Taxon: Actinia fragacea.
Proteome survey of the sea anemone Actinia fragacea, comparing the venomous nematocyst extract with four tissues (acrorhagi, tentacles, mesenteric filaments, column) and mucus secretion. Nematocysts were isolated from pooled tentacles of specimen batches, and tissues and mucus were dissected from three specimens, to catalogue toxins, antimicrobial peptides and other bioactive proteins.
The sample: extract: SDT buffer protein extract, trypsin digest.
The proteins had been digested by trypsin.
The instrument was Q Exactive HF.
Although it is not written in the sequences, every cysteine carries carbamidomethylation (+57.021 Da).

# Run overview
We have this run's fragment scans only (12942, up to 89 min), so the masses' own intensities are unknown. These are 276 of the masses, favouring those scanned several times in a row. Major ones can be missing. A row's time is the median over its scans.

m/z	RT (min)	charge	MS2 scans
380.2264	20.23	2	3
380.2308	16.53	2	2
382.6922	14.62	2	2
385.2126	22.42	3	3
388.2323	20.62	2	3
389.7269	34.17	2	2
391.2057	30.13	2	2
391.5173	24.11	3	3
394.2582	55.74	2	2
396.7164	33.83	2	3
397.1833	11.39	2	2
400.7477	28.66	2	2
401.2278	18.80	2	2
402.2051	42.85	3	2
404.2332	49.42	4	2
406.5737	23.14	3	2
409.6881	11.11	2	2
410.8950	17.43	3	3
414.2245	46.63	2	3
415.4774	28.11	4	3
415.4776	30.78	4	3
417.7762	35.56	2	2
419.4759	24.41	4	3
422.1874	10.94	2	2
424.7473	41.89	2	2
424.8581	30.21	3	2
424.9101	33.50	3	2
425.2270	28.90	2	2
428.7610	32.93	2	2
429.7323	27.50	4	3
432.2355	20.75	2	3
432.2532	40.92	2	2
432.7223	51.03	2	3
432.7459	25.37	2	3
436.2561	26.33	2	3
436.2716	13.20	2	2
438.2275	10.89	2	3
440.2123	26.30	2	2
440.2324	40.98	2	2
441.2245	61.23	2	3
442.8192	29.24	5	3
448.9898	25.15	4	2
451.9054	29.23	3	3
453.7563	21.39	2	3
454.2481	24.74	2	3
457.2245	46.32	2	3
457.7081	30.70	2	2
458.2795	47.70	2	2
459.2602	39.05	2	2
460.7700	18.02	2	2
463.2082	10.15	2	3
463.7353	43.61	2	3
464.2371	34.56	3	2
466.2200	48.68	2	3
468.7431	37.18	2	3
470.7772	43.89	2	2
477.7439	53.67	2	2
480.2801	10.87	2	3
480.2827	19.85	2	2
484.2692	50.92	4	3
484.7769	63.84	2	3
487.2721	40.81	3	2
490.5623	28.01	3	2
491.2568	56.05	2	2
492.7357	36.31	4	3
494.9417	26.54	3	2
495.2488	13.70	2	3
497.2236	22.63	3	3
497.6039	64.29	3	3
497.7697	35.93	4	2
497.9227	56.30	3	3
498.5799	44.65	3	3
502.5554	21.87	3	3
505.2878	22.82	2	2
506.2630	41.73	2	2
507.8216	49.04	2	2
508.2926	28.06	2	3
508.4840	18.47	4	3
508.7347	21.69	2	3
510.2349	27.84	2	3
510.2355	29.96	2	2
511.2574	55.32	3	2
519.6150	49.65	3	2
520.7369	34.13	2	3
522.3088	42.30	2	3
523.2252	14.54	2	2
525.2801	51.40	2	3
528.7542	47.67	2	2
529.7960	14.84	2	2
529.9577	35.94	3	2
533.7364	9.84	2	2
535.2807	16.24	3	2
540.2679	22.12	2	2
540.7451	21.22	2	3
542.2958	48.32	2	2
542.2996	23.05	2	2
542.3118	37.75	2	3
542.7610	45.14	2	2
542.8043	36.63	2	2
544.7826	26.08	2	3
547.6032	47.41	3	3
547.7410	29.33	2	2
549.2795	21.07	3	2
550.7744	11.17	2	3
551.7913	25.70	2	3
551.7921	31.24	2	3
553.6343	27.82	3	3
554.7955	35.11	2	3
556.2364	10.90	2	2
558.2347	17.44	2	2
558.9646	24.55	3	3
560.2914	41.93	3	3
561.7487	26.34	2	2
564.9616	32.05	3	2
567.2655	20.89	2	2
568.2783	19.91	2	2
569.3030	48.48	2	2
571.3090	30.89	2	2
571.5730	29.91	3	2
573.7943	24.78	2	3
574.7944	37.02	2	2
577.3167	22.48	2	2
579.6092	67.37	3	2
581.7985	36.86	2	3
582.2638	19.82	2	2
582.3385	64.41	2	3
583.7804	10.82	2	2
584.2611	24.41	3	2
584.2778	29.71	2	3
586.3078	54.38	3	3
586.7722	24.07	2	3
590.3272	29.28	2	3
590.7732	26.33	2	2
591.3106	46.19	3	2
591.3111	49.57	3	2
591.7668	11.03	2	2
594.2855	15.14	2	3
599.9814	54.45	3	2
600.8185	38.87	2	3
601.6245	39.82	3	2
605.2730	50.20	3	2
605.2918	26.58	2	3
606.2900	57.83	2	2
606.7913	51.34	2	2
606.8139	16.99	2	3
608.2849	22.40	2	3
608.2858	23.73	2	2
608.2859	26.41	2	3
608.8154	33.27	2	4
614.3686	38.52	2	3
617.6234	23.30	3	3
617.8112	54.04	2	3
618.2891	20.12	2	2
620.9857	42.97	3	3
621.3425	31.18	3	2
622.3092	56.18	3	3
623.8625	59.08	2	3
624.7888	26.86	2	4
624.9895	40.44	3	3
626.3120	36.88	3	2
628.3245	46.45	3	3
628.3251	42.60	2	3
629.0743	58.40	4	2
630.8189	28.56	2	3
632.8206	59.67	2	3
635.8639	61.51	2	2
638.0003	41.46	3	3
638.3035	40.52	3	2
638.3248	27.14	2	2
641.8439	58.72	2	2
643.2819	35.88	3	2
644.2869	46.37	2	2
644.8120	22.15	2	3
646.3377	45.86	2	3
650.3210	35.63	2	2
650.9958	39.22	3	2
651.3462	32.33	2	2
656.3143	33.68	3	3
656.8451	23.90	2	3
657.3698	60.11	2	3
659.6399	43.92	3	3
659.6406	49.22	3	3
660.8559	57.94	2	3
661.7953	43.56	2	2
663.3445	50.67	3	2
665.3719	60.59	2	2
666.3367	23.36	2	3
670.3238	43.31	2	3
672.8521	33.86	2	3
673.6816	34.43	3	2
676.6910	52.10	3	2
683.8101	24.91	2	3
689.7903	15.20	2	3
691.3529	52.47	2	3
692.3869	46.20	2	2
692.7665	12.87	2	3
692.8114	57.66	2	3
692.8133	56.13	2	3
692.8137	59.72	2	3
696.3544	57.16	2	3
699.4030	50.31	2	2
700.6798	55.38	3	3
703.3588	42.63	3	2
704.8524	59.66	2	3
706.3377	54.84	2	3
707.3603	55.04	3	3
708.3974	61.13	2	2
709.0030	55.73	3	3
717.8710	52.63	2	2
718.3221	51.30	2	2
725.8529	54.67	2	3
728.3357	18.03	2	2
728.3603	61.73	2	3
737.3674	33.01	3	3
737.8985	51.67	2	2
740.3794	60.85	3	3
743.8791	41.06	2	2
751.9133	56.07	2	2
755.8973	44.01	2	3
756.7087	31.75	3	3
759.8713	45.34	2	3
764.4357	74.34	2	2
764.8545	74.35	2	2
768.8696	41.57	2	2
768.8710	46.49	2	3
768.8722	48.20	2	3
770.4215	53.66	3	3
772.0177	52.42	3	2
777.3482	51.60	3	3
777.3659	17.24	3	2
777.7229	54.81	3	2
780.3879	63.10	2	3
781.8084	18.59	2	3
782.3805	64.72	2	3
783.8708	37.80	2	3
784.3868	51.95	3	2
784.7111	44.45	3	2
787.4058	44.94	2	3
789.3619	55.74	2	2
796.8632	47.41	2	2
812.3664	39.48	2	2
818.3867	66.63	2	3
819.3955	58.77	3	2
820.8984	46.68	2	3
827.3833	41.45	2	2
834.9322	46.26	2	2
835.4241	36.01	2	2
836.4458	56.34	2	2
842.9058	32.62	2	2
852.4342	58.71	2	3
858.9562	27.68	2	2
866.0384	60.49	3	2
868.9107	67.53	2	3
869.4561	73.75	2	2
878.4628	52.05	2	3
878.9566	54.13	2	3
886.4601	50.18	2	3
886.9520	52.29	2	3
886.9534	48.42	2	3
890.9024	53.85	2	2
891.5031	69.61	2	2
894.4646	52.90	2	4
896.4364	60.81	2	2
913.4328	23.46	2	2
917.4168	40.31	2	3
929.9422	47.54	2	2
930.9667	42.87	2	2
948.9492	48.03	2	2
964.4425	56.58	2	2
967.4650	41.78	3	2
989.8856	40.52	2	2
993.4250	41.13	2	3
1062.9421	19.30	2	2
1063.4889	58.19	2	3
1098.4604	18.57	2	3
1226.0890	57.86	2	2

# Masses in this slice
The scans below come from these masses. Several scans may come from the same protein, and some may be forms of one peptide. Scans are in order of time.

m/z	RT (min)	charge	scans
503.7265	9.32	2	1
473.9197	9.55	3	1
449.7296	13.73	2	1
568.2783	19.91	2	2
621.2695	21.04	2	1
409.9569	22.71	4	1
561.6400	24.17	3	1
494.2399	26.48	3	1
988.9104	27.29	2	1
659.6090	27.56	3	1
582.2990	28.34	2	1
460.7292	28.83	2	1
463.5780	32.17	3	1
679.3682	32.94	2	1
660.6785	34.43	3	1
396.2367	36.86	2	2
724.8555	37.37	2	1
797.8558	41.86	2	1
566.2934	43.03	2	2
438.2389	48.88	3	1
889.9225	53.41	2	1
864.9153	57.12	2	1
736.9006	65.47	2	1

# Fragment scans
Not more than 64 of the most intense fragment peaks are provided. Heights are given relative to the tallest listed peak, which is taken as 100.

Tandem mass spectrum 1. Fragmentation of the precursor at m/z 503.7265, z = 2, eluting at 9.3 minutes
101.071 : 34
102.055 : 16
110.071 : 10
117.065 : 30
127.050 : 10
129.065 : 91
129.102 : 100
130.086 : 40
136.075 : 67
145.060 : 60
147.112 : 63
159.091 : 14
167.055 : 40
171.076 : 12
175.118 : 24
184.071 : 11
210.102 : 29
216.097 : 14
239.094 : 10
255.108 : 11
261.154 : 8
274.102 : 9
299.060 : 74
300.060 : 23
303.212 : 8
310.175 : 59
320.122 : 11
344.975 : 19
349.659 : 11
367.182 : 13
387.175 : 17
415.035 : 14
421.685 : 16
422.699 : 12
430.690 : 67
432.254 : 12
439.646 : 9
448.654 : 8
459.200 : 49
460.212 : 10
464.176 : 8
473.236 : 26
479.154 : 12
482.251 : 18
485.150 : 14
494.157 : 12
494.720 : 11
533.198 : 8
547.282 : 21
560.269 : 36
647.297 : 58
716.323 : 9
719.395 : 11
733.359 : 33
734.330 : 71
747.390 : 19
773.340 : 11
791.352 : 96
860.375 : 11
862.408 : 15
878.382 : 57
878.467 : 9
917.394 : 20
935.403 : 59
Ion assignments:
- 147.11: y1 +K
- 310.18: y2 +Y
- 473.24: y3 +Y
- 560.27: y4 +S
- 647.30: y5 +S
- 734.33: y6 +S
- 791.35: y7 +G
- 878.38: y8 +S
- 935.40: y9 +G
- 129.07: b2 +AG
- 216.10: b3 +S
- 129.10: y1-H2O
- 130.09: y1-NH3
- 716.32: y6-H2O
- 773.34: y7-H2O
- 387.18: y7-H2O^2
- 860.38: y8-H2O
- 430.69: y8-H2O^2
- 917.39: y9-H2O
- 459.20: y9-H2O^2
- 255.11: b4-H2O
- 101.07: a2
- 494.72: parent-H2O^2
- 117.07: GS-CO internal
- 127.05: GS-H2O internal
- 145.06: GS internal
- 136.08: Y immonium
Proposed sequence: AGSGSSSYYK
Conf.: 0.99
Alternative assignments: -
Source protein: Major antigen-like (LOC116302485, A0A6P8ILG1, Actinia tenebrosa)

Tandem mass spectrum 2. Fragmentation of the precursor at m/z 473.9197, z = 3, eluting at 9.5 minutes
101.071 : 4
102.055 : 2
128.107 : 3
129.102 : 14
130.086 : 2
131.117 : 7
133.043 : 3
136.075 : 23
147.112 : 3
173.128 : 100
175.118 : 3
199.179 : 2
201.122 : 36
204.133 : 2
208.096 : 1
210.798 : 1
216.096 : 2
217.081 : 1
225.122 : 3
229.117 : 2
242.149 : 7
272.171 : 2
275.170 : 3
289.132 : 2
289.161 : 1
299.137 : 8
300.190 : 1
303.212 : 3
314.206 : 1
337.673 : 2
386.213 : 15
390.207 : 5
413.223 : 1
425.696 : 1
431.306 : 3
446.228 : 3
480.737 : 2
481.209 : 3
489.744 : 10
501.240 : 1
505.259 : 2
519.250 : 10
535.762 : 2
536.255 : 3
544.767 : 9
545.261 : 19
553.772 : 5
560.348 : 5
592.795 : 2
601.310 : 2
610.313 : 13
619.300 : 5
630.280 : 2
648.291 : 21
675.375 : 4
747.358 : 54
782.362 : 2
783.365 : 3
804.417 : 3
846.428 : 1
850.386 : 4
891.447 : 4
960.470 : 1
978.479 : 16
Ion assignments:
- 147.11: y1 +K
- 303.21: y2 +R
- 431.31: y3 +K
- 560.35: y4 +E
- 675.38: y5 +D
- 804.42: y6 +E
- 891.45: y7 +S
- 446.23: y7^2
- 978.48: y8 +S
- 489.74: y8^2
- 553.77: y9^2 +Q
- 610.31: y10^2 +L
- 201.12: b2 +SL
- 314.21: b3 +L
- 129.10: y1-H2O
- 130.09: y1-NH3
- 960.47: y8-H2O
- 480.74: y8-H2O^2
- 544.77: y9-H2O^2
- 545.26: y9-NH3^2
- 601.31: y10-H2O^2
- 173.13: a2
- 216.10: QS internal
- 217.08: SE internal
- 242.15: LQ internal
- 101.07: Q immonium
- 102.06: E immonium
Proposed sequence: SLLQSSEDEKRK
Conf.: 0.99
Alternative assignments: -
Source protein: Major antigen-like (LOC116302485, A0A6P8ILG1, Actinia tenebrosa)

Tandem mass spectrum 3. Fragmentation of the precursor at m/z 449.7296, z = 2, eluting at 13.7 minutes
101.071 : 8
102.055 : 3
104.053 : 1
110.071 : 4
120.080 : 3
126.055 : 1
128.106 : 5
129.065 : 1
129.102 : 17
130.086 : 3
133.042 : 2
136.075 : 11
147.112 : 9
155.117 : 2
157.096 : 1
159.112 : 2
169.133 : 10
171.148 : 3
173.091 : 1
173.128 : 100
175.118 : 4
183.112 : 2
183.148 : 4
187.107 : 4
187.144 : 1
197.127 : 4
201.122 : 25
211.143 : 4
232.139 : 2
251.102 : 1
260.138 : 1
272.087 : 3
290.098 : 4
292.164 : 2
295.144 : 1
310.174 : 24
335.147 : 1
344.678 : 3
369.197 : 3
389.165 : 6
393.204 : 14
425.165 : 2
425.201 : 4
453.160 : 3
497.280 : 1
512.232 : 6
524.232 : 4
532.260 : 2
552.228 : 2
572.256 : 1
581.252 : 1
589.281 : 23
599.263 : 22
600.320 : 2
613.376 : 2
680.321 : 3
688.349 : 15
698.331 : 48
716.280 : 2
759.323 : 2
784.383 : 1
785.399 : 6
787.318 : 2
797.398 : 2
Ion assignments:
- 147.11: y1 +K
- 310.17: y2 +Y
- 425.20: y3 +D
- 512.23: y4 +S
- 599.26: y5 +S
- 698.33: y6 +V
- 797.40: y7 +V
- 201.12: b2 +TV
- 589.28: b6
- 129.10: y1-H2O
- 130.09: y1-NH3
- 292.16: y2-H2O
- 581.25: y5-H2O
- 680.32: y6-H2O
- 183.11: b2-H2O
- 173.13: a2
- 159.11: VS-CO internal
- 187.11: VS internal
- 272.09: SSD-H2O internal
- 290.10: SSD internal
- 389.17: VSSD internal
- 453.16: SSDY internal
- 136.08: Y immonium
Proposed sequence: TVVSSDYK
Conf.: 0.99
Alternative assignments: -
Source protein: von Willebrand factor A domain-containing protein 7-like (LOC116305892, A0A6P8IX66, Actinia tenebrosa)

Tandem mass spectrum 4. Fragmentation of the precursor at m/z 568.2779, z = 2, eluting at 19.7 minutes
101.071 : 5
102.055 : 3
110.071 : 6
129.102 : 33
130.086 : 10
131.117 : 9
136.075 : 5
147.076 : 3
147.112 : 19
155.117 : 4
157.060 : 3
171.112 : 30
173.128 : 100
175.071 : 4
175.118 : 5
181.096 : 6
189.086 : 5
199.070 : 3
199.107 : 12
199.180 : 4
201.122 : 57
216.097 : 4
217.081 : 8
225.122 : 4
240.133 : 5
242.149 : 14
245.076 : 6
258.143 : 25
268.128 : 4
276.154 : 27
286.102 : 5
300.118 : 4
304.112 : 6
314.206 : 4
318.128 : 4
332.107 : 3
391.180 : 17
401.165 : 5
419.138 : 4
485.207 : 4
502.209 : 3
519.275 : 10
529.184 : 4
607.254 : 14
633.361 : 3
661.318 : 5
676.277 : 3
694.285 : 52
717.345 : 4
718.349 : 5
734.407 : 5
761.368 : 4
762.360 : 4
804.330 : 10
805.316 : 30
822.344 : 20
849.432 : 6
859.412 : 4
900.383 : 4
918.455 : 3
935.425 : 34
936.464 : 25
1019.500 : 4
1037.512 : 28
Against scan 2, the neutral mass is about 284.20 Da lighter. Recurring here: that scan's b2, b3 and y1. Shifted by that mass: scan 2's y4 to 276.15 (y2 here), y5 to 391.18 (y3 here), y7 to 607.25 (y5 here), y8 to 694.29 (y6 here).
Ion assignments:
- 147.11: y1 +K
- 276.15: y2 +E
- 391.18: y3 +D
- 607.25: y5 +SE
- 694.29: y6 +S
- 822.34: y7 +Q
- 935.43: y8 +L
- 201.12: b2 +SL
- 314.21: b3 +L
- 129.10: y1-H2O
- 130.09: y1-NH3
- 258.14: y2-H2O
- 502.21: y4-H2O
- 676.28: y6-H2O
- 804.33: y7-H2O
- 805.32: y7-NH3
- 173.13: a2
- 147.08: SS-CO internal
- 157.06: SS-H2O internal
- 175.07: SS internal
- 189.09: SE-CO internal
- 199.07: SE-H2O internal
- 216.10: QS internal
- 217.08: SE internal
- 242.15: LQ internal
- 245.08: ED internal
- 286.10: SSE-H2O internal
- 304.11: SSE internal
- 332.11: SED internal
- 419.14: SSED internal
- 101.07: Q immonium
- 102.06: E immonium
Proposed sequence: SLLQSSEDEK
Conf.: 0.99
Alternative assignments: -
Source protein: Major antigen-like (LOC116302485, A0A6P8ILG1, Actinia tenebrosa)

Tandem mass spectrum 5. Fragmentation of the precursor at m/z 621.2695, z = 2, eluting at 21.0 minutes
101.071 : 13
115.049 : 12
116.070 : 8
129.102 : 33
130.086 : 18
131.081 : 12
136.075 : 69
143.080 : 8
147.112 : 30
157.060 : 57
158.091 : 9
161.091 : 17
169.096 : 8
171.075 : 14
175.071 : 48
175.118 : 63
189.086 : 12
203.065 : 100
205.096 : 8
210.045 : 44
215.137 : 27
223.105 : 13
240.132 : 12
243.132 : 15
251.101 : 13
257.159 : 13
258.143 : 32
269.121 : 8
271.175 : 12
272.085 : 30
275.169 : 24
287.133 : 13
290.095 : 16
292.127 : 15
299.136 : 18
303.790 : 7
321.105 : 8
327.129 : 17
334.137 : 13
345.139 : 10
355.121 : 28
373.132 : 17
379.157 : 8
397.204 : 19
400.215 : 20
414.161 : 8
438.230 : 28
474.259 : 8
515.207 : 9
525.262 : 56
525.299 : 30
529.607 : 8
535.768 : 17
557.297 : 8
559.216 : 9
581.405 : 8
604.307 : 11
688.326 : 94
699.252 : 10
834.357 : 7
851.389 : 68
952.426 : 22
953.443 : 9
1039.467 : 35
Ion assignments:
- 147.11: y1 +K
- 275.17: y2 +Q
- 438.23: y3 +Y
- 525.26: y4 +S
- 688.33: y5 +Y
- 851.39: y6 +Y
- 952.43: y7 +T
- 1039.47: y8 +S
- 203.07: b2 +SD
- 290.10: b3 +S
- 129.10: y1-H2O
- 130.09: y1-NH3
- 257.16: y2-H2O
- 258.14: y2-NH3
- 834.36: y6-NH3
- 272.09: b3-H2O
- 373.13: b4-H2O
- 699.25: b6-H2O
- 175.07: a2
- 161.09: ST-CO internal
- 171.08: ST-H2O internal
- 189.09: ST internal
- 223.11: YS-CO internal
- 251.10: YS internal
- 292.13: YQ internal
- 299.14: YY-CO internal
- 327.13: YY internal
- 379.16: SYQ internal
- 414.16: YYS internal
- 515.21: STYY internal
- 101.07: Q immonium
- 136.08: Y immonium
Proposed sequence: SDSTYYSYQK
Conf.: 0.99
Alternative assignments: -
Source protein: Coadhesin-like (LOC116298718, A0A6P8I726, Actinia tenebrosa)

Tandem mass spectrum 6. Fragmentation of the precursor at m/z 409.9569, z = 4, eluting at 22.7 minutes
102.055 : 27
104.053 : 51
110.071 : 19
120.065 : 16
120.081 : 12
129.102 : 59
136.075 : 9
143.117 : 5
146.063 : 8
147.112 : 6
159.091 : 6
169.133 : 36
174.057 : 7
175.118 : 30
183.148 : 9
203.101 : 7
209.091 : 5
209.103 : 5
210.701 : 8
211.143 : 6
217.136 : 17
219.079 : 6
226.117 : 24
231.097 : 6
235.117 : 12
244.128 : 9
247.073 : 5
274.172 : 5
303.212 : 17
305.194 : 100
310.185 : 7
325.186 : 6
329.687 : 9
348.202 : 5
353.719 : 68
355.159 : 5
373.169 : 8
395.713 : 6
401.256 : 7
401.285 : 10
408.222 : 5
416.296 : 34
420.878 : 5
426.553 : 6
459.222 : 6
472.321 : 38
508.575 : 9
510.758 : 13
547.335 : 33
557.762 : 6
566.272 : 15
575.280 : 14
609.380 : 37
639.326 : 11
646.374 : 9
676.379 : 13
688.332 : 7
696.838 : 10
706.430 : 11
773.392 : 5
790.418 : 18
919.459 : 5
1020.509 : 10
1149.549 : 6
Ion assignments:
- 175.12: y1 +R
- 303.21: y2 +K
- 416.30: y3 +L
- 547.34: y4 +M
- 274.17: y4^2
- 676.38: y5 +E
- 790.42: y6 +N
- 395.71: y6^2
- 919.46: y7 +E
- 1020.51: y8 +T
- 510.76: y8^2
- 1149.55: y9 +E
- 575.28: y9^2
- 639.33: y10^2 +K
- 426.55: y10^3
- 696.84: y11^2 +D
- 508.58: y12^3 +M
- 329.69: y5-H2O^2
- 773.39: y6-NH3
- 566.27: y9-H2O^2
- 688.33: y11-NH3^2
- 217.14: a2
- 355.16: DKE-H2O internal
- 373.17: DKE internal
- 102.06: E immonium
- 104.05: M immonium
Proposed sequence: LMDKETENEMLKR
Conf.: 0.99
Alternative assignments: -
Source protein: Major antigen-like (LOC116302485, A0A6P8ILG1, Actinia tenebrosa)

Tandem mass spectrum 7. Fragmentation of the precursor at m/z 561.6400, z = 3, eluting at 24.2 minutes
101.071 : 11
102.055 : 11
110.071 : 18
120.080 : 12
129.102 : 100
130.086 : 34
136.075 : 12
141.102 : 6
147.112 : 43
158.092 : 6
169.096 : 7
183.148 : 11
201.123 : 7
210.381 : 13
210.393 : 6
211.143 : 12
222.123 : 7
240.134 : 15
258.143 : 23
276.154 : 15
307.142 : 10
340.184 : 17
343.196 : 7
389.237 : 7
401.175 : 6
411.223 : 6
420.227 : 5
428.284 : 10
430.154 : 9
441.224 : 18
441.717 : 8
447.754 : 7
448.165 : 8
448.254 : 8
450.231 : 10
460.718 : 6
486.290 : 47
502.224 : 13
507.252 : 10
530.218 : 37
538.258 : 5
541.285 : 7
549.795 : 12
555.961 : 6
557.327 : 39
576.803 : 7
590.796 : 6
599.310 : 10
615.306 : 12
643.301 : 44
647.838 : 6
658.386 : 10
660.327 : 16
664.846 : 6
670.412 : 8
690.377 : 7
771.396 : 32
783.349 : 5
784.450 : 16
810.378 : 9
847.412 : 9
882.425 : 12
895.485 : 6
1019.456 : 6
Ion assignments:
- 147.11: y1 +K
- 276.15: y2 +E
- 389.24: y3 +L
- 486.29: y4 +P
- 557.33: y5 +A
- 670.41: y6 +I
- 784.45: y7 +N
- 401.18: b3 +ERD
- 530.22: b4 +E
- 643.30: b5 +L
- 771.40: b6 +K
- 450.23: b7^2 +Q
- 507.25: b8^2 +N
- 599.31: b10^2 +IA
- 647.84: b11^2 +P
- 129.10: y1-H2O
- 130.09: y1-NH3
- 258.14: y2-H2O
- 895.49: y8-NH3
- 447.75: y8-H2O^2
- 690.38: y12-H2O^2
- 882.43: b7-NH3
- 441.22: b7-H2O^2
- 441.72: b7-NH3^2
- 590.80: b10-NH3^2
- 102.06: a1
- 502.22: a4
- 615.31: a5
- 555.96: parent-NH3^3
- 141.10: AP-CO internal
- 169.10: AP internal
- 183.15: PL-CO internal
- 211.14: PL internal
- 340.18: PLE internal
- 411.22: APLE internal
- 101.07: Q immonium
- 448.25: y8-H2O^2+i
Proposed sequence: ERDELKQNIAPLEK
Conf.: 0.99
Alternative assignments: -
Source protein: Major antigen-like (LOC116302485, A0A6P8ILG1, Actinia tenebrosa)

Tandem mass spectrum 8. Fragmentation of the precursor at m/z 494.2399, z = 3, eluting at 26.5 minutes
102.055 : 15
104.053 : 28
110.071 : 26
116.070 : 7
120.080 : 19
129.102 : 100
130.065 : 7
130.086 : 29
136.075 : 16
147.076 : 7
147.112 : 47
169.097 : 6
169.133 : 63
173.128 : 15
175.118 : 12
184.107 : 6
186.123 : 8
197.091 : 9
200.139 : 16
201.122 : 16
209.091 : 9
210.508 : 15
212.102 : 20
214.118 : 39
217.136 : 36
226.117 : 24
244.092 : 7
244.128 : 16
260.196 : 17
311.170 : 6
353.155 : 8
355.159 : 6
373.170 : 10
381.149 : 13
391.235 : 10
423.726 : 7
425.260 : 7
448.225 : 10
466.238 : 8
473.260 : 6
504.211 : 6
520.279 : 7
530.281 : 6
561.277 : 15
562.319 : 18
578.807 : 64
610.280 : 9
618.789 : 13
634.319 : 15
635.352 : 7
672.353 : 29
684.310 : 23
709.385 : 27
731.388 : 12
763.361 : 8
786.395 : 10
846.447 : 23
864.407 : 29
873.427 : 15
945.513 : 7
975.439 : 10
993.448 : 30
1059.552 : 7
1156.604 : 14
Compared with scan 6, this peptide measures about 156.10 Da lighter. Shifted by that mass: scan 6's y2 to 147.11 (y1 here), y3 to 260.20 (y2 here), y4 to 391.24 (y3 here), y5 to 520.28 (y4 here), y6 to 634.32 (y5 here).
Ion assignments:
- 147.11: y1 +K
- 260.20: y2 +L
- 391.24: y3 +M
- 520.28: y4 +E
- 634.32: y5 +N
- 763.36: y6 +E
- 864.41: y7 +T
- 993.45: y8 +E
- 561.28: y9^2 +K
- 618.79: y10^2 +D
- 684.31: y11^2 +M
- 129.10: y1-H2O
- 130.09: y1-NH3
- 975.44: y8-H2O
- 610.28: y10-NH3^2
- 217.14: a2
- 355.16: DKE-H2O internal
- 373.17: DKE internal
- 504.21: MDKE internal
- 102.06: E immonium
- 104.05: M immonium
Proposed sequence: LMDKETENEMLK
Conf.: 0.99
Alternative assignments: -
Source protein: Major antigen-like (LOC116302485, A0A6P8ILG1, Actinia tenebrosa)

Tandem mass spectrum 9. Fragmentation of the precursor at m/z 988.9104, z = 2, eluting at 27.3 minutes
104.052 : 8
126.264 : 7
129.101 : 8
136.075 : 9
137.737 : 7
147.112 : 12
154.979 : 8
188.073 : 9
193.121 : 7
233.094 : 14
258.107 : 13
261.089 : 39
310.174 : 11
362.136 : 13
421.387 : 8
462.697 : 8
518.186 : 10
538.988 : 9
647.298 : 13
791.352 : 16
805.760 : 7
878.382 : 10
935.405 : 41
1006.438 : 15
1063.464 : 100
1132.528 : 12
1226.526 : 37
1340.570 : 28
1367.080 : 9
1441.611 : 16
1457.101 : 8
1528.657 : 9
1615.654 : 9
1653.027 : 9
Against scan 1, the neutral mass is about 970.37 Da heavier. The peaks in common include that scan's y1, y2, y5, y7, y8 and y9.
Ion assignments:
- 147.11: y1 +K
- 310.17: y2 +Y
- 647.30: y5 +SSY
- 791.35: y7 +GS
- 878.38: y8 +S
- 935.41: y9 +G
- 1006.44: y10 +A
- 1063.46: y11 +G
- 1226.53: y12 +Y
- 1340.57: y13 +N
- 1441.61: y14 +T
- 1528.66: y15 +S
- 261.09: b2 +ME
- 362.14: b3 +T
- 129.10: y1-H2O
- 518.19: b5-H2O
- 233.09: a2
- 104.05: M immonium
- 136.08: Y immonium
Proposed sequence: METSSTNYGAGSGSSSYYK
Conf.: 0.99
Alternative assignments: -
Source protein: Major antigen-like (LOC116302485, A0A6P8ILG1, Actinia tenebrosa)

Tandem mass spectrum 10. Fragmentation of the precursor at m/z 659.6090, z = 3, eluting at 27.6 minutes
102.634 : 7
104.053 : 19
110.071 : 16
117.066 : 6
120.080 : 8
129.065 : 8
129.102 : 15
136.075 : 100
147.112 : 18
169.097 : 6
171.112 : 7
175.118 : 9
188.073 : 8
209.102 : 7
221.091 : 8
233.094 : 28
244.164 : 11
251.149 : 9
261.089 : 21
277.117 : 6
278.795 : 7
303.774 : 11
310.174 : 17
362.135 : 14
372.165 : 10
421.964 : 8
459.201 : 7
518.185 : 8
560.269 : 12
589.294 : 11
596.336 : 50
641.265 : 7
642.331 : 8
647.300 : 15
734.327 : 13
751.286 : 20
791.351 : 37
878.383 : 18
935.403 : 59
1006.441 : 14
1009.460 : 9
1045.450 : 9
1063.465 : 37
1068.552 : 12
Same neutral mass as scan 9, at another charge and at about the same time. Recurring here: scan 9's y1, y2, y5, y7, y8, y9, y10 and y11.
Ion assignments:
- 147.11: y1 +K
- 310.17: y2 +Y
- 560.27: y4 +SY
- 647.30: y5 +S
- 734.33: y6 +S
- 791.35: y7 +G
- 878.38: y8 +S
- 935.40: y9 +G
- 1006.44: y10 +A
- 1063.47: y11 +G
- 261.09: b2 +ME
- 362.14: b3 +T
- 751.29: b7
- 129.10: y1-H2O
- 459.20: y9-H2O^2
- 1045.45: y11-H2O
- 518.19: b5-H2O
- 233.09: a2
- 129.07: GA internal
- 221.09: YG internal
- 104.05: M immonium
- 136.08: Y immonium
Proposed sequence: METSSTNYGAGSGSSSYYK
Conf.: 0.99
Alternative assignments: -
Source protein: Major antigen-like (LOC116302485, A0A6P8ILG1, Actinia tenebrosa)

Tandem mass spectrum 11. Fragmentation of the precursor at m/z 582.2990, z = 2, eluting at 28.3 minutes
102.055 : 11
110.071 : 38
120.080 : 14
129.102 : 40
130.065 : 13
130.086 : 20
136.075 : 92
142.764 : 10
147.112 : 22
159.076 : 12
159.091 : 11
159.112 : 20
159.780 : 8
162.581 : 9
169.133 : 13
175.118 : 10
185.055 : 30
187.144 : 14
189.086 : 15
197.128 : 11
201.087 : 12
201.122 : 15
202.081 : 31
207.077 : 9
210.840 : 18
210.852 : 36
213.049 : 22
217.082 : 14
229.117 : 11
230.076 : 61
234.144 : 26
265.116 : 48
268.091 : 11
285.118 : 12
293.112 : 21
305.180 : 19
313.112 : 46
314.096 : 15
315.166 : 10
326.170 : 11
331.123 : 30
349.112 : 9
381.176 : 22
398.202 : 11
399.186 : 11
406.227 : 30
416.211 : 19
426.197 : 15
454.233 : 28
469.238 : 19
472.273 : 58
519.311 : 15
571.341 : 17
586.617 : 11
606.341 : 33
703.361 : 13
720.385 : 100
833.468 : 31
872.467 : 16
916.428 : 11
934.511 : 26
Ion assignments:
- 147.11: y1 +K
- 234.14: y2 +S
- 305.18: y3 +A
- 406.23: y4 +T
- 519.31: y5 +L
- 606.34: y6 +S
- 720.39: y7 +N
- 833.47: y8 +I
- 934.51: y9 +T
- 230.08: b2 +DN
- 331.12: b3 +T
- 129.10: y1-H2O
- 130.09: y1-NH3
- 703.36: y7-NH3
- 213.05: b2-NH3
- 313.11: b3-H2O
- 314.10: b3-NH3
- 426.20: b4-H2O
- 202.08: a2
- 159.08: AS internal
- 201.12: SL internal
- 315.17: INS internal
- 416.21: TINS internal
Proposed sequence: DNTINSLTASK
Conf.: 0.99
Alternative assignments: -
Source protein: Major antigen-like (LOC116302485, A0A6P8ILG1, Actinia tenebrosa)

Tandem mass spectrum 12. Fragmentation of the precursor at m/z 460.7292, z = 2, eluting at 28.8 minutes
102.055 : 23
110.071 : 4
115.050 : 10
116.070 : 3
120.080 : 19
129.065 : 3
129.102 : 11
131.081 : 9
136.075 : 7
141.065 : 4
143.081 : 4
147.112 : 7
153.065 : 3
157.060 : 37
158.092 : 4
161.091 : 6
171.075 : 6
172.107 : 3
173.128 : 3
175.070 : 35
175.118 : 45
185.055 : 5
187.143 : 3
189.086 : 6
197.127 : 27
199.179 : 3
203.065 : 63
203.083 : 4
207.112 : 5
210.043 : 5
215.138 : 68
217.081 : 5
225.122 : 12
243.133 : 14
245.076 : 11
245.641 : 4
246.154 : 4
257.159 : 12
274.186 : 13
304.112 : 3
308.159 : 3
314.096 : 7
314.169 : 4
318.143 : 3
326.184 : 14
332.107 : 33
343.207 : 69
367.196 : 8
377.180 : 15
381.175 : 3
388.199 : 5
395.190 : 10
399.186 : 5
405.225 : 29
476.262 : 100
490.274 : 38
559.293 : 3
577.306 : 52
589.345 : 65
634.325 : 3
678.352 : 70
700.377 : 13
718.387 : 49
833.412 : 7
Ion assignments:
- 175.12: y1 +R
- 274.19: y2 +V
- 405.23: y3 +M
- 476.26: y4 +A
- 589.35: y5 +L
- 718.39: y6 +E
- 833.41: y7 +D
- 203.07: b2 +SD
- 332.11: b3 +E
- 158.09: y1-NH3
- 257.16: y2-NH3
- 388.20: y3-NH3
- 700.38: y6-H2O
- 185.06: b2-H2O
- 314.10: b3-H2O
- 175.07: a2
- 304.11: a3
- 203.08: AM internal
- 215.14: EL-CO internal
- 217.08: DE-CO internal
- 225.12: EL-H2O internal
- 243.13: EL internal
- 245.08: DE internal
- 314.17: ELA internal
- 102.06: E immonium
Proposed sequence: SDELAMVR
Conf.: 0.99
Alternative assignments: -
Source protein: Major antigen-like (LOC116302485, A0A6P8ILG1, Actinia tenebrosa)

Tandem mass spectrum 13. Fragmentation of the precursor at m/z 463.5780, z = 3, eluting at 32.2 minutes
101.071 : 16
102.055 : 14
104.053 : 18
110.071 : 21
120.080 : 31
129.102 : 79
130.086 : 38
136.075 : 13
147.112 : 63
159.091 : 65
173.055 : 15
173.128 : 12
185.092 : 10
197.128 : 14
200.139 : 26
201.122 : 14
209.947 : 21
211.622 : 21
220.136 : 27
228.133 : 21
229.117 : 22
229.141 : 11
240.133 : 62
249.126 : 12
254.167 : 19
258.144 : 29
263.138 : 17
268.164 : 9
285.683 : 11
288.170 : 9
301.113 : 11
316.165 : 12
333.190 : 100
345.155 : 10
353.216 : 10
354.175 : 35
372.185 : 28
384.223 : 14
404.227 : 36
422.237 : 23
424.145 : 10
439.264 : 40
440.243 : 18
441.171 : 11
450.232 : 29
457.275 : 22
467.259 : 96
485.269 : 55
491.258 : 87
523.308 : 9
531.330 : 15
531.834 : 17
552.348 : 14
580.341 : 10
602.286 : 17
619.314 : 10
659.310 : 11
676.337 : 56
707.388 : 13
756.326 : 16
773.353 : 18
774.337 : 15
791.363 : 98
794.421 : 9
Ion assignments:
- 147.11: y1 +K
- 333.19: y2 +W
- 404.23: y3 +A
- 491.26: y4 +S
- 619.31: y5 +Q
- 676.34: y6 +G
- 791.36: y7 +D
- 258.14: b2 +EK
- 372.19: b3 +N
- 485.27: b4 +I
- 129.10: y1-H2O
- 130.09: y1-NH3
- 316.17: y2-NH3
- 602.29: y5-NH3
- 659.31: y6-NH3
- 773.35: y7-H2O
- 774.34: y7-NH3
- 240.13: b2-H2O
- 354.18: b3-H2O
- 467.26: b4-H2O
- 580.34: b5-H2O
- 102.06: a1
- 457.28: a4
- 173.06: DG internal
- 200.14: NI-CO internal
- 201.12: LD-CO internal
- 228.13: NI internal
- 229.12: LD internal
- 301.11: DGQ internal
- 345.16: SAW internal
- 101.07: Q immonium
- 159.09: W immonium
Proposed sequence: EKNILDGQSAWK
Conf.: 0.99
Alternative assignments: -
Source protein: Major antigen-like (LOC116302485, A0A6P8ILG1, Actinia tenebrosa)

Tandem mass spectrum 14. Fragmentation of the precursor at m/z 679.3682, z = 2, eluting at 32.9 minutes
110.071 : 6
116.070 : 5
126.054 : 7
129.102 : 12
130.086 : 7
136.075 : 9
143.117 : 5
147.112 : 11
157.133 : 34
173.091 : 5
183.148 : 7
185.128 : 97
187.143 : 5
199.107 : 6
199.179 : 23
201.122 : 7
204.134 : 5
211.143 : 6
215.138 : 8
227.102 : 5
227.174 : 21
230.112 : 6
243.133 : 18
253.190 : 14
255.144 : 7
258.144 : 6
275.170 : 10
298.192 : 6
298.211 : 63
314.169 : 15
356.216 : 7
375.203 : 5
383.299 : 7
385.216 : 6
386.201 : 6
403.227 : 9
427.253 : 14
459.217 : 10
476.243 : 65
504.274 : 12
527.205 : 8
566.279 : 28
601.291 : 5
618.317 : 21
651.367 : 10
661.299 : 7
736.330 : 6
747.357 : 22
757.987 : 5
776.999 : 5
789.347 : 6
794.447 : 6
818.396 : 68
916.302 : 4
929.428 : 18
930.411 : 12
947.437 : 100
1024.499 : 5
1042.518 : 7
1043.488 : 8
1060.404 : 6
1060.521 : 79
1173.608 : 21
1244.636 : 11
Ion assignments:
- 147.11: y1 +K
- 275.17: y2 +Q
- 403.23: y3 +Q
- 504.27: y4 +T
- 618.32: y5 +N
- 747.36: y6 +E
- 818.40: y7 +A
- 947.44: y8 +E
- 1060.52: y9 +L
- 1173.61: y10 +I
- 1244.64: y11 +A
- 185.13: b2 +IA
- 298.21: b3 +I
- 129.10: y1-H2O
- 130.09: y1-NH3
- 258.14: y2-NH3
- 385.22: y3-H2O
- 386.20: y3-NH3
- 601.29: y5-NH3
- 929.43: y8-H2O
- 930.41: y8-NH3
- 1042.52: y9-H2O
- 1043.49: y9-NH3
- 157.13: a2
- 199.18: IL-CO internal
- 215.14: LE-CO internal
- 227.17: IL internal
- 230.11: TQ internal
- 243.13: LE internal
- 314.17: LEA internal
- 356.22: ILE internal
- 427.25: AILE internal
Proposed sequence: IAILEAENTQQK
Conf.: 0.99
Alternative assignments: -
Source protein: Major antigen-like (LOC116302485, A0A6P8ILG1, Actinia tenebrosa)

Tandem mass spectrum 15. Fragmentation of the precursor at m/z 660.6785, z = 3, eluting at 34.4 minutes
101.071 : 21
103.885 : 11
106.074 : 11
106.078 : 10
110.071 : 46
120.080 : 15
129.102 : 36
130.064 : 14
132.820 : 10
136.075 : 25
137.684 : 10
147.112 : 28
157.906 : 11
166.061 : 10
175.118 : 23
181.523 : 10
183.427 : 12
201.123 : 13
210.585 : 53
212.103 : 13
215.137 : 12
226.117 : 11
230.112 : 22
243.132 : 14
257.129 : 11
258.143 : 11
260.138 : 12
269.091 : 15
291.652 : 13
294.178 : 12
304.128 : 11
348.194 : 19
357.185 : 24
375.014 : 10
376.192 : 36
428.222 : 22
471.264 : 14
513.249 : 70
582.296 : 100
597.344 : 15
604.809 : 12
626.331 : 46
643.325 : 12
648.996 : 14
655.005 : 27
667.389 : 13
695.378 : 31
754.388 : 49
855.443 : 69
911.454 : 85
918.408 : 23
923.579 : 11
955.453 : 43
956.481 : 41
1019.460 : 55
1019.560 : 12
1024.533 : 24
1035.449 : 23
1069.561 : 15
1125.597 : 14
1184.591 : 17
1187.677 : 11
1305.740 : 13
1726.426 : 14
Ion assignments:
- 175.12: y1 +R
- 376.19: y3 +NS
- 513.25: y4 +H
- 257.13: y4^2
- 626.33: y5 +L
- 754.39: y6 +Q
- 855.44: y7 +T
- 428.22: y7^2
- 956.48: y8 +T
- 1069.56: y9 +L
- 1184.59: y10 +D
- 643.33: y11^2 +T
- 357.19: b3 +RAE
- 582.30: b5 +PQ
- 291.65: b5^2
- 695.38: b6 +I
- 348.19: b6^2
- 911.45: b8 +TD
- 1024.53: b9 +L
- 1125.60: b10 +T
- 604.81: b11-H2O^2
- 667.39: a6
- 655.01: parent-NH3^3
- 212.10: TQ-H2O internal
- 215.14: IT internal
- 226.12: PQ internal
- 230.11: TQ internal
- 101.07: Q immonium
- 110.07: H immonium
Proposed sequence: RAEPQITDLTTQLHNSR
Conf.: 0.99
Alternative assignments: -
Source protein: Major antigen-like (LOC116302485, A0A6P8ILG1, Actinia tenebrosa)

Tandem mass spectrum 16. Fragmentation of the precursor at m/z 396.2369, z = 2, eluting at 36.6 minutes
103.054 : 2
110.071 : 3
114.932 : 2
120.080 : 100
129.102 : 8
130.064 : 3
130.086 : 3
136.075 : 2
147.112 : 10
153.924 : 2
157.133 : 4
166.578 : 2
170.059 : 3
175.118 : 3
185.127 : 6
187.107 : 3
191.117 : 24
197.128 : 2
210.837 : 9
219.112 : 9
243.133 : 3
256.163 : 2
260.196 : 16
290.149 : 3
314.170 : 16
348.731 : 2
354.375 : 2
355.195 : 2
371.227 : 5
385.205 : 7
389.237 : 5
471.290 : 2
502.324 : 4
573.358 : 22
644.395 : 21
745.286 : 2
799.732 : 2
Ion assignments:
- 147.11: y1 +K
- 260.20: y2 +I
- 389.24: y3 +E
- 502.32: y4 +L
- 573.36: y5 +A
- 644.40: y6 +A
- 219.11: b2 +FA
- 290.15: b3 +A
- 129.10: y1-H2O
- 130.09: y1-NH3
- 371.23: y3-H2O
- 191.12: a2
- 157.13: AL-CO internal
- 185.13: AL internal
- 243.13: LE internal
- 256.16: AAL internal
- 314.17: ALE internal
- 385.21: AALE internal
- 120.08: F immonium
Proposed sequence: FAALEIK
Conf.: 0.99
Alternative assignments: -
Source protein: Major antigen-like (LOC116302485, A0A6P8ILG1, Actinia tenebrosa)

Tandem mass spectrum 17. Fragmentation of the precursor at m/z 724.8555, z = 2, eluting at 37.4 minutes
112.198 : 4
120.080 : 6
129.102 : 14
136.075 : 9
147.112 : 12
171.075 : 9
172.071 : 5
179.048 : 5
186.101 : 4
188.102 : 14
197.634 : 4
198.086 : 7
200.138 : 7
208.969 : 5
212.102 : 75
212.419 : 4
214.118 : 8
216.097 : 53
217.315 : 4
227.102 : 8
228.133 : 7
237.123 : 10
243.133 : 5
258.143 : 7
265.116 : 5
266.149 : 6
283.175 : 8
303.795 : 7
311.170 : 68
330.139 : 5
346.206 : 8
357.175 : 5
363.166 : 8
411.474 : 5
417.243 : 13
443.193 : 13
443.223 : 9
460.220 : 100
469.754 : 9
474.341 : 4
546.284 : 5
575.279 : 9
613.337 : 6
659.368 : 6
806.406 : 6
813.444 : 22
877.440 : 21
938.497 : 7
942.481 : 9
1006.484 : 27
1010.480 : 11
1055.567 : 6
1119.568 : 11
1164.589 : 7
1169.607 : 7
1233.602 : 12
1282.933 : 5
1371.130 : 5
Ion assignments:
- 147.11: y1 +K
- 346.21: y3 +AQ
- 417.24: y4 +A
- 546.28: y5 +E
- 659.37: y6 +L
- 806.41: y7 +M[Oxidation]
- 877.44: y8 +A
- 1006.48: y9 +E
- 1119.57: y10 +L
- 1233.60: y11 +N
- 216.10: b2 +NT
- 330.14: b3 +N
- 443.22: b4 +L
- 129.10: y1-H2O
- 258.14: y2-NH3
- 813.44: y8-CH4SO
- 942.48: y9-CH4SO
- 1055.57: y10-CH4SO
- 1169.61: y11-CH4SO
- 198.09: b2-H2O
- 188.10: a2
- 357.18: NLE internal
Proposed sequence: NTNLEAM[Oxidation]LEAAQK
Conf.: 0.99
Alternative assignments: -
Source protein: Major antigen-like (LOC116302485, A0A6P8ILG1, Actinia tenebrosa)

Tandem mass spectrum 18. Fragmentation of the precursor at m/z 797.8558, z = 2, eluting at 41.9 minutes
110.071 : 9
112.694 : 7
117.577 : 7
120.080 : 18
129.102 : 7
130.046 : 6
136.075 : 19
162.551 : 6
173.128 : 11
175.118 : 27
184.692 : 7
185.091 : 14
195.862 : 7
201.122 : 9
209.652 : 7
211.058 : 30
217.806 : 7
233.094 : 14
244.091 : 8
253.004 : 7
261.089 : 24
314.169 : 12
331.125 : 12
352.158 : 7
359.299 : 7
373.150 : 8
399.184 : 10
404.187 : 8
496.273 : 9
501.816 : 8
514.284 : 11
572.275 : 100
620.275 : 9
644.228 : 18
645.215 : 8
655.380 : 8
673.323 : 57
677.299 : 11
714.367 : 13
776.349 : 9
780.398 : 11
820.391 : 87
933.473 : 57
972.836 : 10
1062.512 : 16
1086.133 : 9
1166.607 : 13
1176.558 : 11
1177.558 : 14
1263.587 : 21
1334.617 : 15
Ion assignments:
- 175.12: y1 +R
- 404.19: y4 +GGD
- 572.28: y6 +PA
- 673.32: y7 +T
- 820.39: y8 +F
- 933.47: y9 +L
- 1062.51: y10 +E
- 1176.56: y11 +N
- 1263.59: y12 +S
- 1334.62: y13 +A
- 261.09: b2 +EM
- 644.23: b6-H2O
- 645.22: b6-NH3
- 233.09: a2
- 244.09: NE internal
- 331.13: SNE internal
- 120.08: F immonium
- 1177.56: y11+i
Proposed sequence: EMASNELFTPAGGDR
Conf.: 0.90
Alternative assignments: -
Source protein: Coadhesin-like (LOC116298718, A0A6P8I726, Actinia tenebrosa)

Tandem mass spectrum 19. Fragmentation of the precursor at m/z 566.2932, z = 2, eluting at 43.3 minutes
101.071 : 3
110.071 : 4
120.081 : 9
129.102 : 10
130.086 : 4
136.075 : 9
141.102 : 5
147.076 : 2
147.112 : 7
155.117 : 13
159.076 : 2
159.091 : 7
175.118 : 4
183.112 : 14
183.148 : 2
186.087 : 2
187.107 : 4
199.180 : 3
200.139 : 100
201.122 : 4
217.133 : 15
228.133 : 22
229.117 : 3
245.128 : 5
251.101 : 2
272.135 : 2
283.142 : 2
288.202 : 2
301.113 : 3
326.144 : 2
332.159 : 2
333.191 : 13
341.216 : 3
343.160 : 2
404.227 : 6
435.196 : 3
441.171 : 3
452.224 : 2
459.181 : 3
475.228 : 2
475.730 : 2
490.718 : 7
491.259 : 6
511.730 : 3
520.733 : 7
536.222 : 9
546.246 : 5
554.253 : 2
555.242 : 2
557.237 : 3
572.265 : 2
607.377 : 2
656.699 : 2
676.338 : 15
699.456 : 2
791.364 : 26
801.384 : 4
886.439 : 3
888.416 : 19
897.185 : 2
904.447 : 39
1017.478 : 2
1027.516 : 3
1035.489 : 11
Against scan 13, the neutral mass is about 257.14 Da lighter. Shared peaks include scan 13's y1, y2, y3, y4, y6 and y7. Shifted by that mass: scan 13's b4 to 228.13 (b2 here).
Ion assignments:
- 147.11: y1 +K
- 333.19: y2 +W
- 404.23: y3 +A
- 491.26: y4 +S
- 676.34: y6 +GQ
- 791.36: y7 +D
- 904.45: y8 +L
- 228.13: b2 +NI
- 341.22: b3 +L
- 129.10: y1-H2O
- 130.09: y1-NH3
- 886.44: y8-H2O
- 200.14: a2
- 159.08: SA internal
- 186.09: GQ internal
- 201.12: LD-CO internal
- 229.12: LD internal
- 301.11: DGQ internal
- 101.07: Q immonium
- 159.09: W immonium
Proposed sequence: NILDGQSAWK
Conf.: 0.99
Alternative assignments: -
Source protein: Major antigen-like (LOC116302485, A0A6P8ILG1, Actinia tenebrosa)

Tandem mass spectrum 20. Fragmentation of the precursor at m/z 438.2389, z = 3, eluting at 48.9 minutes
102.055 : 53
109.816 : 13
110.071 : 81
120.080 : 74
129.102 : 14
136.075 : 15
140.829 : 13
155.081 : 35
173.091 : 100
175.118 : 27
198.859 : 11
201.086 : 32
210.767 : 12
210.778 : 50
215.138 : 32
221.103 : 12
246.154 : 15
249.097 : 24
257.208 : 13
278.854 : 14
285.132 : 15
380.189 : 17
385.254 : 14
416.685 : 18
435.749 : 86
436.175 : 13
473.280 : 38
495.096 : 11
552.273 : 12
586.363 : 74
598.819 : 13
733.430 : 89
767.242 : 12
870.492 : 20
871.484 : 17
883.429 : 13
Ion assignments:
- 175.12: y1 +R
- 246.15: y2 +A
- 473.28: y4 +NL
- 586.36: y5 +L
- 733.43: y6 +F
- 870.49: y7 +H
- 435.75: y7^2
- 201.09: b2 +AE
- 173.09: a2
- 285.13: HF internal
- 380.19: LEH internal
- 102.06: E immonium
- 110.07: H immonium
- 120.08: F immonium
Proposed sequence: AELEHFLNLAR
Conf.: 0.99
Alternative assignments: -
Source protein: Major antigen-like (LOC116302485, A0A6P8ILG1, Actinia tenebrosa)

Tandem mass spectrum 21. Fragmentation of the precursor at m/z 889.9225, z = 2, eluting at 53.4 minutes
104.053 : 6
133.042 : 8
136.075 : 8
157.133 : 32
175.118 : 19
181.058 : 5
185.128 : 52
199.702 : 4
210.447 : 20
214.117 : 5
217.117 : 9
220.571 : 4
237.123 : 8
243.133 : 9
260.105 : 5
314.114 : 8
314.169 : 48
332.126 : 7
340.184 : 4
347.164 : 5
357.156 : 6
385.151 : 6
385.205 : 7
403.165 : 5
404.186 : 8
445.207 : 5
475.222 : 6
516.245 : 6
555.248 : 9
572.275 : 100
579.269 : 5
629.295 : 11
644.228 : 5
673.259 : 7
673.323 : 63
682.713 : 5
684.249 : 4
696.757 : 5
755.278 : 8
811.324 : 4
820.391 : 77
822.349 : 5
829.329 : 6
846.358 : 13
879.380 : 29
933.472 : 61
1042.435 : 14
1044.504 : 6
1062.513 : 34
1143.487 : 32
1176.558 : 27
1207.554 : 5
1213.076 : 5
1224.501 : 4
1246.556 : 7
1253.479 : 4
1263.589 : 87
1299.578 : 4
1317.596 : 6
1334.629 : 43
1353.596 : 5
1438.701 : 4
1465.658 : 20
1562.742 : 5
Against scan 18, this peptide measures about 184.13 Da heavier. Shared peaks include scan 18's y6, y7, y8, y9, y10, y11, y12 and y13.
Ion assignments:
- 175.12: y1 +R
- 347.16: y3 +GD
- 404.19: y4 +G
- 475.22: y5 +A
- 572.28: y6 +P
- 673.32: y7 +T
- 820.39: y8 +F
- 933.47: y9 +L
- 1062.51: y10 +E
- 1176.56: y11 +N
- 1263.59: y12 +S
- 1334.63: y13 +A
- 1465.66: y14 +M
- 185.13: b2 +AL
- 314.17: b3 +E
- 445.21: b4 +M
- 516.25: b5 +A
- 846.36: b8 +SNE
- 1207.55: b11 +LFT
- 555.25: y6-NH3
- 1044.50: y10-H2O
- 1246.56: y12-NH3
- 1317.60: y13-NH3
- 829.33: b8-NH3
- 157.13: a2
- 243.13: LE internal
- 314.11: EMA-H2O internal
- 332.13: EMA internal
- 104.05: M immonium
Proposed sequence: ALEMASNELFTPAGGDR
Conf.: 0.99
Alternative assignments: -
Source protein: Coadhesin-like (LOC116298718, A0A6P8I726, Actinia tenebrosa)

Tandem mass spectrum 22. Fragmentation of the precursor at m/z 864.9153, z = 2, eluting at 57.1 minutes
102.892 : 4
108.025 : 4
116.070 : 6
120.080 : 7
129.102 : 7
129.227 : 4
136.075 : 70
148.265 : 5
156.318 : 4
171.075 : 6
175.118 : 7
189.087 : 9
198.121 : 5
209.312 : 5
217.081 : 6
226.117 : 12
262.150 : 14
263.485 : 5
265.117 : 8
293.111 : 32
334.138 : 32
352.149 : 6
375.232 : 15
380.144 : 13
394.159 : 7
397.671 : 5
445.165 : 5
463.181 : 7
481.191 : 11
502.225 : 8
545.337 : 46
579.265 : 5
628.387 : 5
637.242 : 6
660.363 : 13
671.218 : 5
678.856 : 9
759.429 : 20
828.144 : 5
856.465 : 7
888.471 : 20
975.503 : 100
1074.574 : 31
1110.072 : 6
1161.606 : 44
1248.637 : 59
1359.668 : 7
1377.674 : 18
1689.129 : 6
Ion assignments:
- 175.12: y1 +R
- 262.15: y2 +S
- 375.23: y3 +L
- 545.34: y5 +GL
- 660.36: y6 +D
- 759.43: y7 +V
- 888.47: y8 +E
- 975.50: y9 +S
- 1074.57: y10 +V
- 1161.61: y11 +S
- 1248.64: y12 +S
- 1377.67: y13 +E
- 189.09: b2 +ST
- 352.15: b3 +Y
- 481.19: b4 +E
- 1359.67: y13-H2O
- 171.08: b2-H2O
- 334.14: b3-H2O
- 463.18: b4-H2O
- 637.24: b6-H2O
- 217.08: ES internal
- 265.12: TY internal
- 293.11: YE internal
- 380.14: YES internal
- 394.16: TYE internal
- 136.08: Y immonium
Proposed sequence: STYESSVSEVDGLLSR
Conf.: 0.99
Alternative assignments: -
Source protein: Major antigen-like (LOC116302485, A0A6P8ILG1, Actinia tenebrosa)

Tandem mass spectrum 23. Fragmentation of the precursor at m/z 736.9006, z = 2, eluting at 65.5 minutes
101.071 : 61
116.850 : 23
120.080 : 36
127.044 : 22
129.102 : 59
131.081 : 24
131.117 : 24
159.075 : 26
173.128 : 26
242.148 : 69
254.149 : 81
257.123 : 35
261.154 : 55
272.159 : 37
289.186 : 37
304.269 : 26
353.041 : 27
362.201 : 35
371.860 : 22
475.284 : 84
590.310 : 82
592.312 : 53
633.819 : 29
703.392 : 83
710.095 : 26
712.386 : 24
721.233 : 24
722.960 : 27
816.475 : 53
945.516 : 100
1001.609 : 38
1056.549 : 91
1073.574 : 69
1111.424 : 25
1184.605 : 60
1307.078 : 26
Ion assignments:
- 261.15: y2 +NK
- 362.20: y3 +T
- 475.28: y4 +L
- 590.31: y5 +D
- 703.39: y6 +L
- 816.48: y7 +I
- 945.52: y8 +E
- 1073.57: y9 +Q
- 159.08: b2 +AS
- 272.16: b3 +L
- 129.10: y1-H2O
- 1056.55: y9-NH3
- 1184.61: y10-NH3
- 592.31: y10-H2O^2
- 254.15: b3-H2O
- 131.08: a2
- 242.15: LQ internal
- 257.12: QQ internal
- 101.07: Q immonium
Proposed sequence: ASLQQEILDLTNK
Conf.: 0.99
Alternative assignments: -
Source protein: Major antigen-like (LOC116302485, A0A6P8ILG1, Actinia tenebrosa)

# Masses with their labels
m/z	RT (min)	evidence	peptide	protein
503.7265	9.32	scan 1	AGSGSSSYYK	Major antigen-like (A0A6P8ILG1)
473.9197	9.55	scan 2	SLLQSSEDEKRK	Major antigen-like (A0A6P8ILG1)
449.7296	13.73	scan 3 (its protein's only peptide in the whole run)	TVVSSDYK	von Willebrand factor A domain-containing protein 7-like (A0A6P8IX66) (rests on one peptide)
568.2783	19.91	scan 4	SLLQSSEDEK	Major antigen-like (A0A6P8ILG1)
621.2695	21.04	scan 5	SDSTYYSYQK	Coadhesin-like (A0A6P8I726)
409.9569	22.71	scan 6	LMDKETENEMLKR	Major antigen-like (A0A6P8ILG1)
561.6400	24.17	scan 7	ERDELKQNIAPLEK	Major antigen-like (A0A6P8ILG1)
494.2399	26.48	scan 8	LMDKETENEMLK	Major antigen-like (A0A6P8ILG1)
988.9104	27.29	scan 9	METSSTNYGAGSGSSSYYK	Major antigen-like (A0A6P8ILG1)
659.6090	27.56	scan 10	METSSTNYGAGSGSSSYYK	Major antigen-like (A0A6P8ILG1)
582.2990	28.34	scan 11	DNTINSLTASK	Major antigen-like (A0A6P8ILG1)
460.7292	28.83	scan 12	SDELAMVR	Major antigen-like (A0A6P8ILG1)
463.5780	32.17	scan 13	EKNILDGQSAWK	Major antigen-like (A0A6P8ILG1)
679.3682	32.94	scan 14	IAILEAENTQQK	Major antigen-like (A0A6P8ILG1)
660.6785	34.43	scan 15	RAEPQITDLTTQLHNSR	Major antigen-like (A0A6P8ILG1)
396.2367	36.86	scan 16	FAALEIK	Major antigen-like (A0A6P8ILG1)
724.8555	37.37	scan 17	NTNLEAM[Oxidation]LEAAQK	Major antigen-like (A0A6P8ILG1)
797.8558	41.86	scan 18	EMASNELFTPAGGDR	Coadhesin-like (A0A6P8I726)
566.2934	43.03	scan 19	NILDGQSAWK	Major antigen-like (A0A6P8ILG1)
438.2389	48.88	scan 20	AELEHFLNLAR	Major antigen-like (A0A6P8ILG1)
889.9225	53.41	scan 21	ALEMASNELFTPAGGDR	Coadhesin-like (A0A6P8I726)
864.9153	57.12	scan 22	STYESSVSEVDGLLSR	Major antigen-like (A0A6P8ILG1)
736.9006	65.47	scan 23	ASLQQEILDLTNK	Major antigen-like (A0A6P8ILG1)

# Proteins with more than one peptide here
- Scans 1, 2, 4, 6, 7, 8, 9, 10, 11, 12, 13, 14, 15, 16, 17, 19, 20, 22 and 23: 18 peptides of Major antigen-like (LOC116302485, A0A6P8ILG1, Actinia tenebrosa). These scans cover residues 15-33, 119-126, 129-141, 437-452, 473-486, 516-528, 773-784, 985-996, 1374-1384, 1413-1425, 1918-1928, 2093-2104, 2341-2357 and 2583-2589 of its 2835 residues.
- Scans 5, 18 and 21: 3 peptides of Coadhesin-like (LOC116298718, A0A6P8I726, Actinia tenebrosa). These scans cover residues 286-295 and 315-331 of its 415 residues.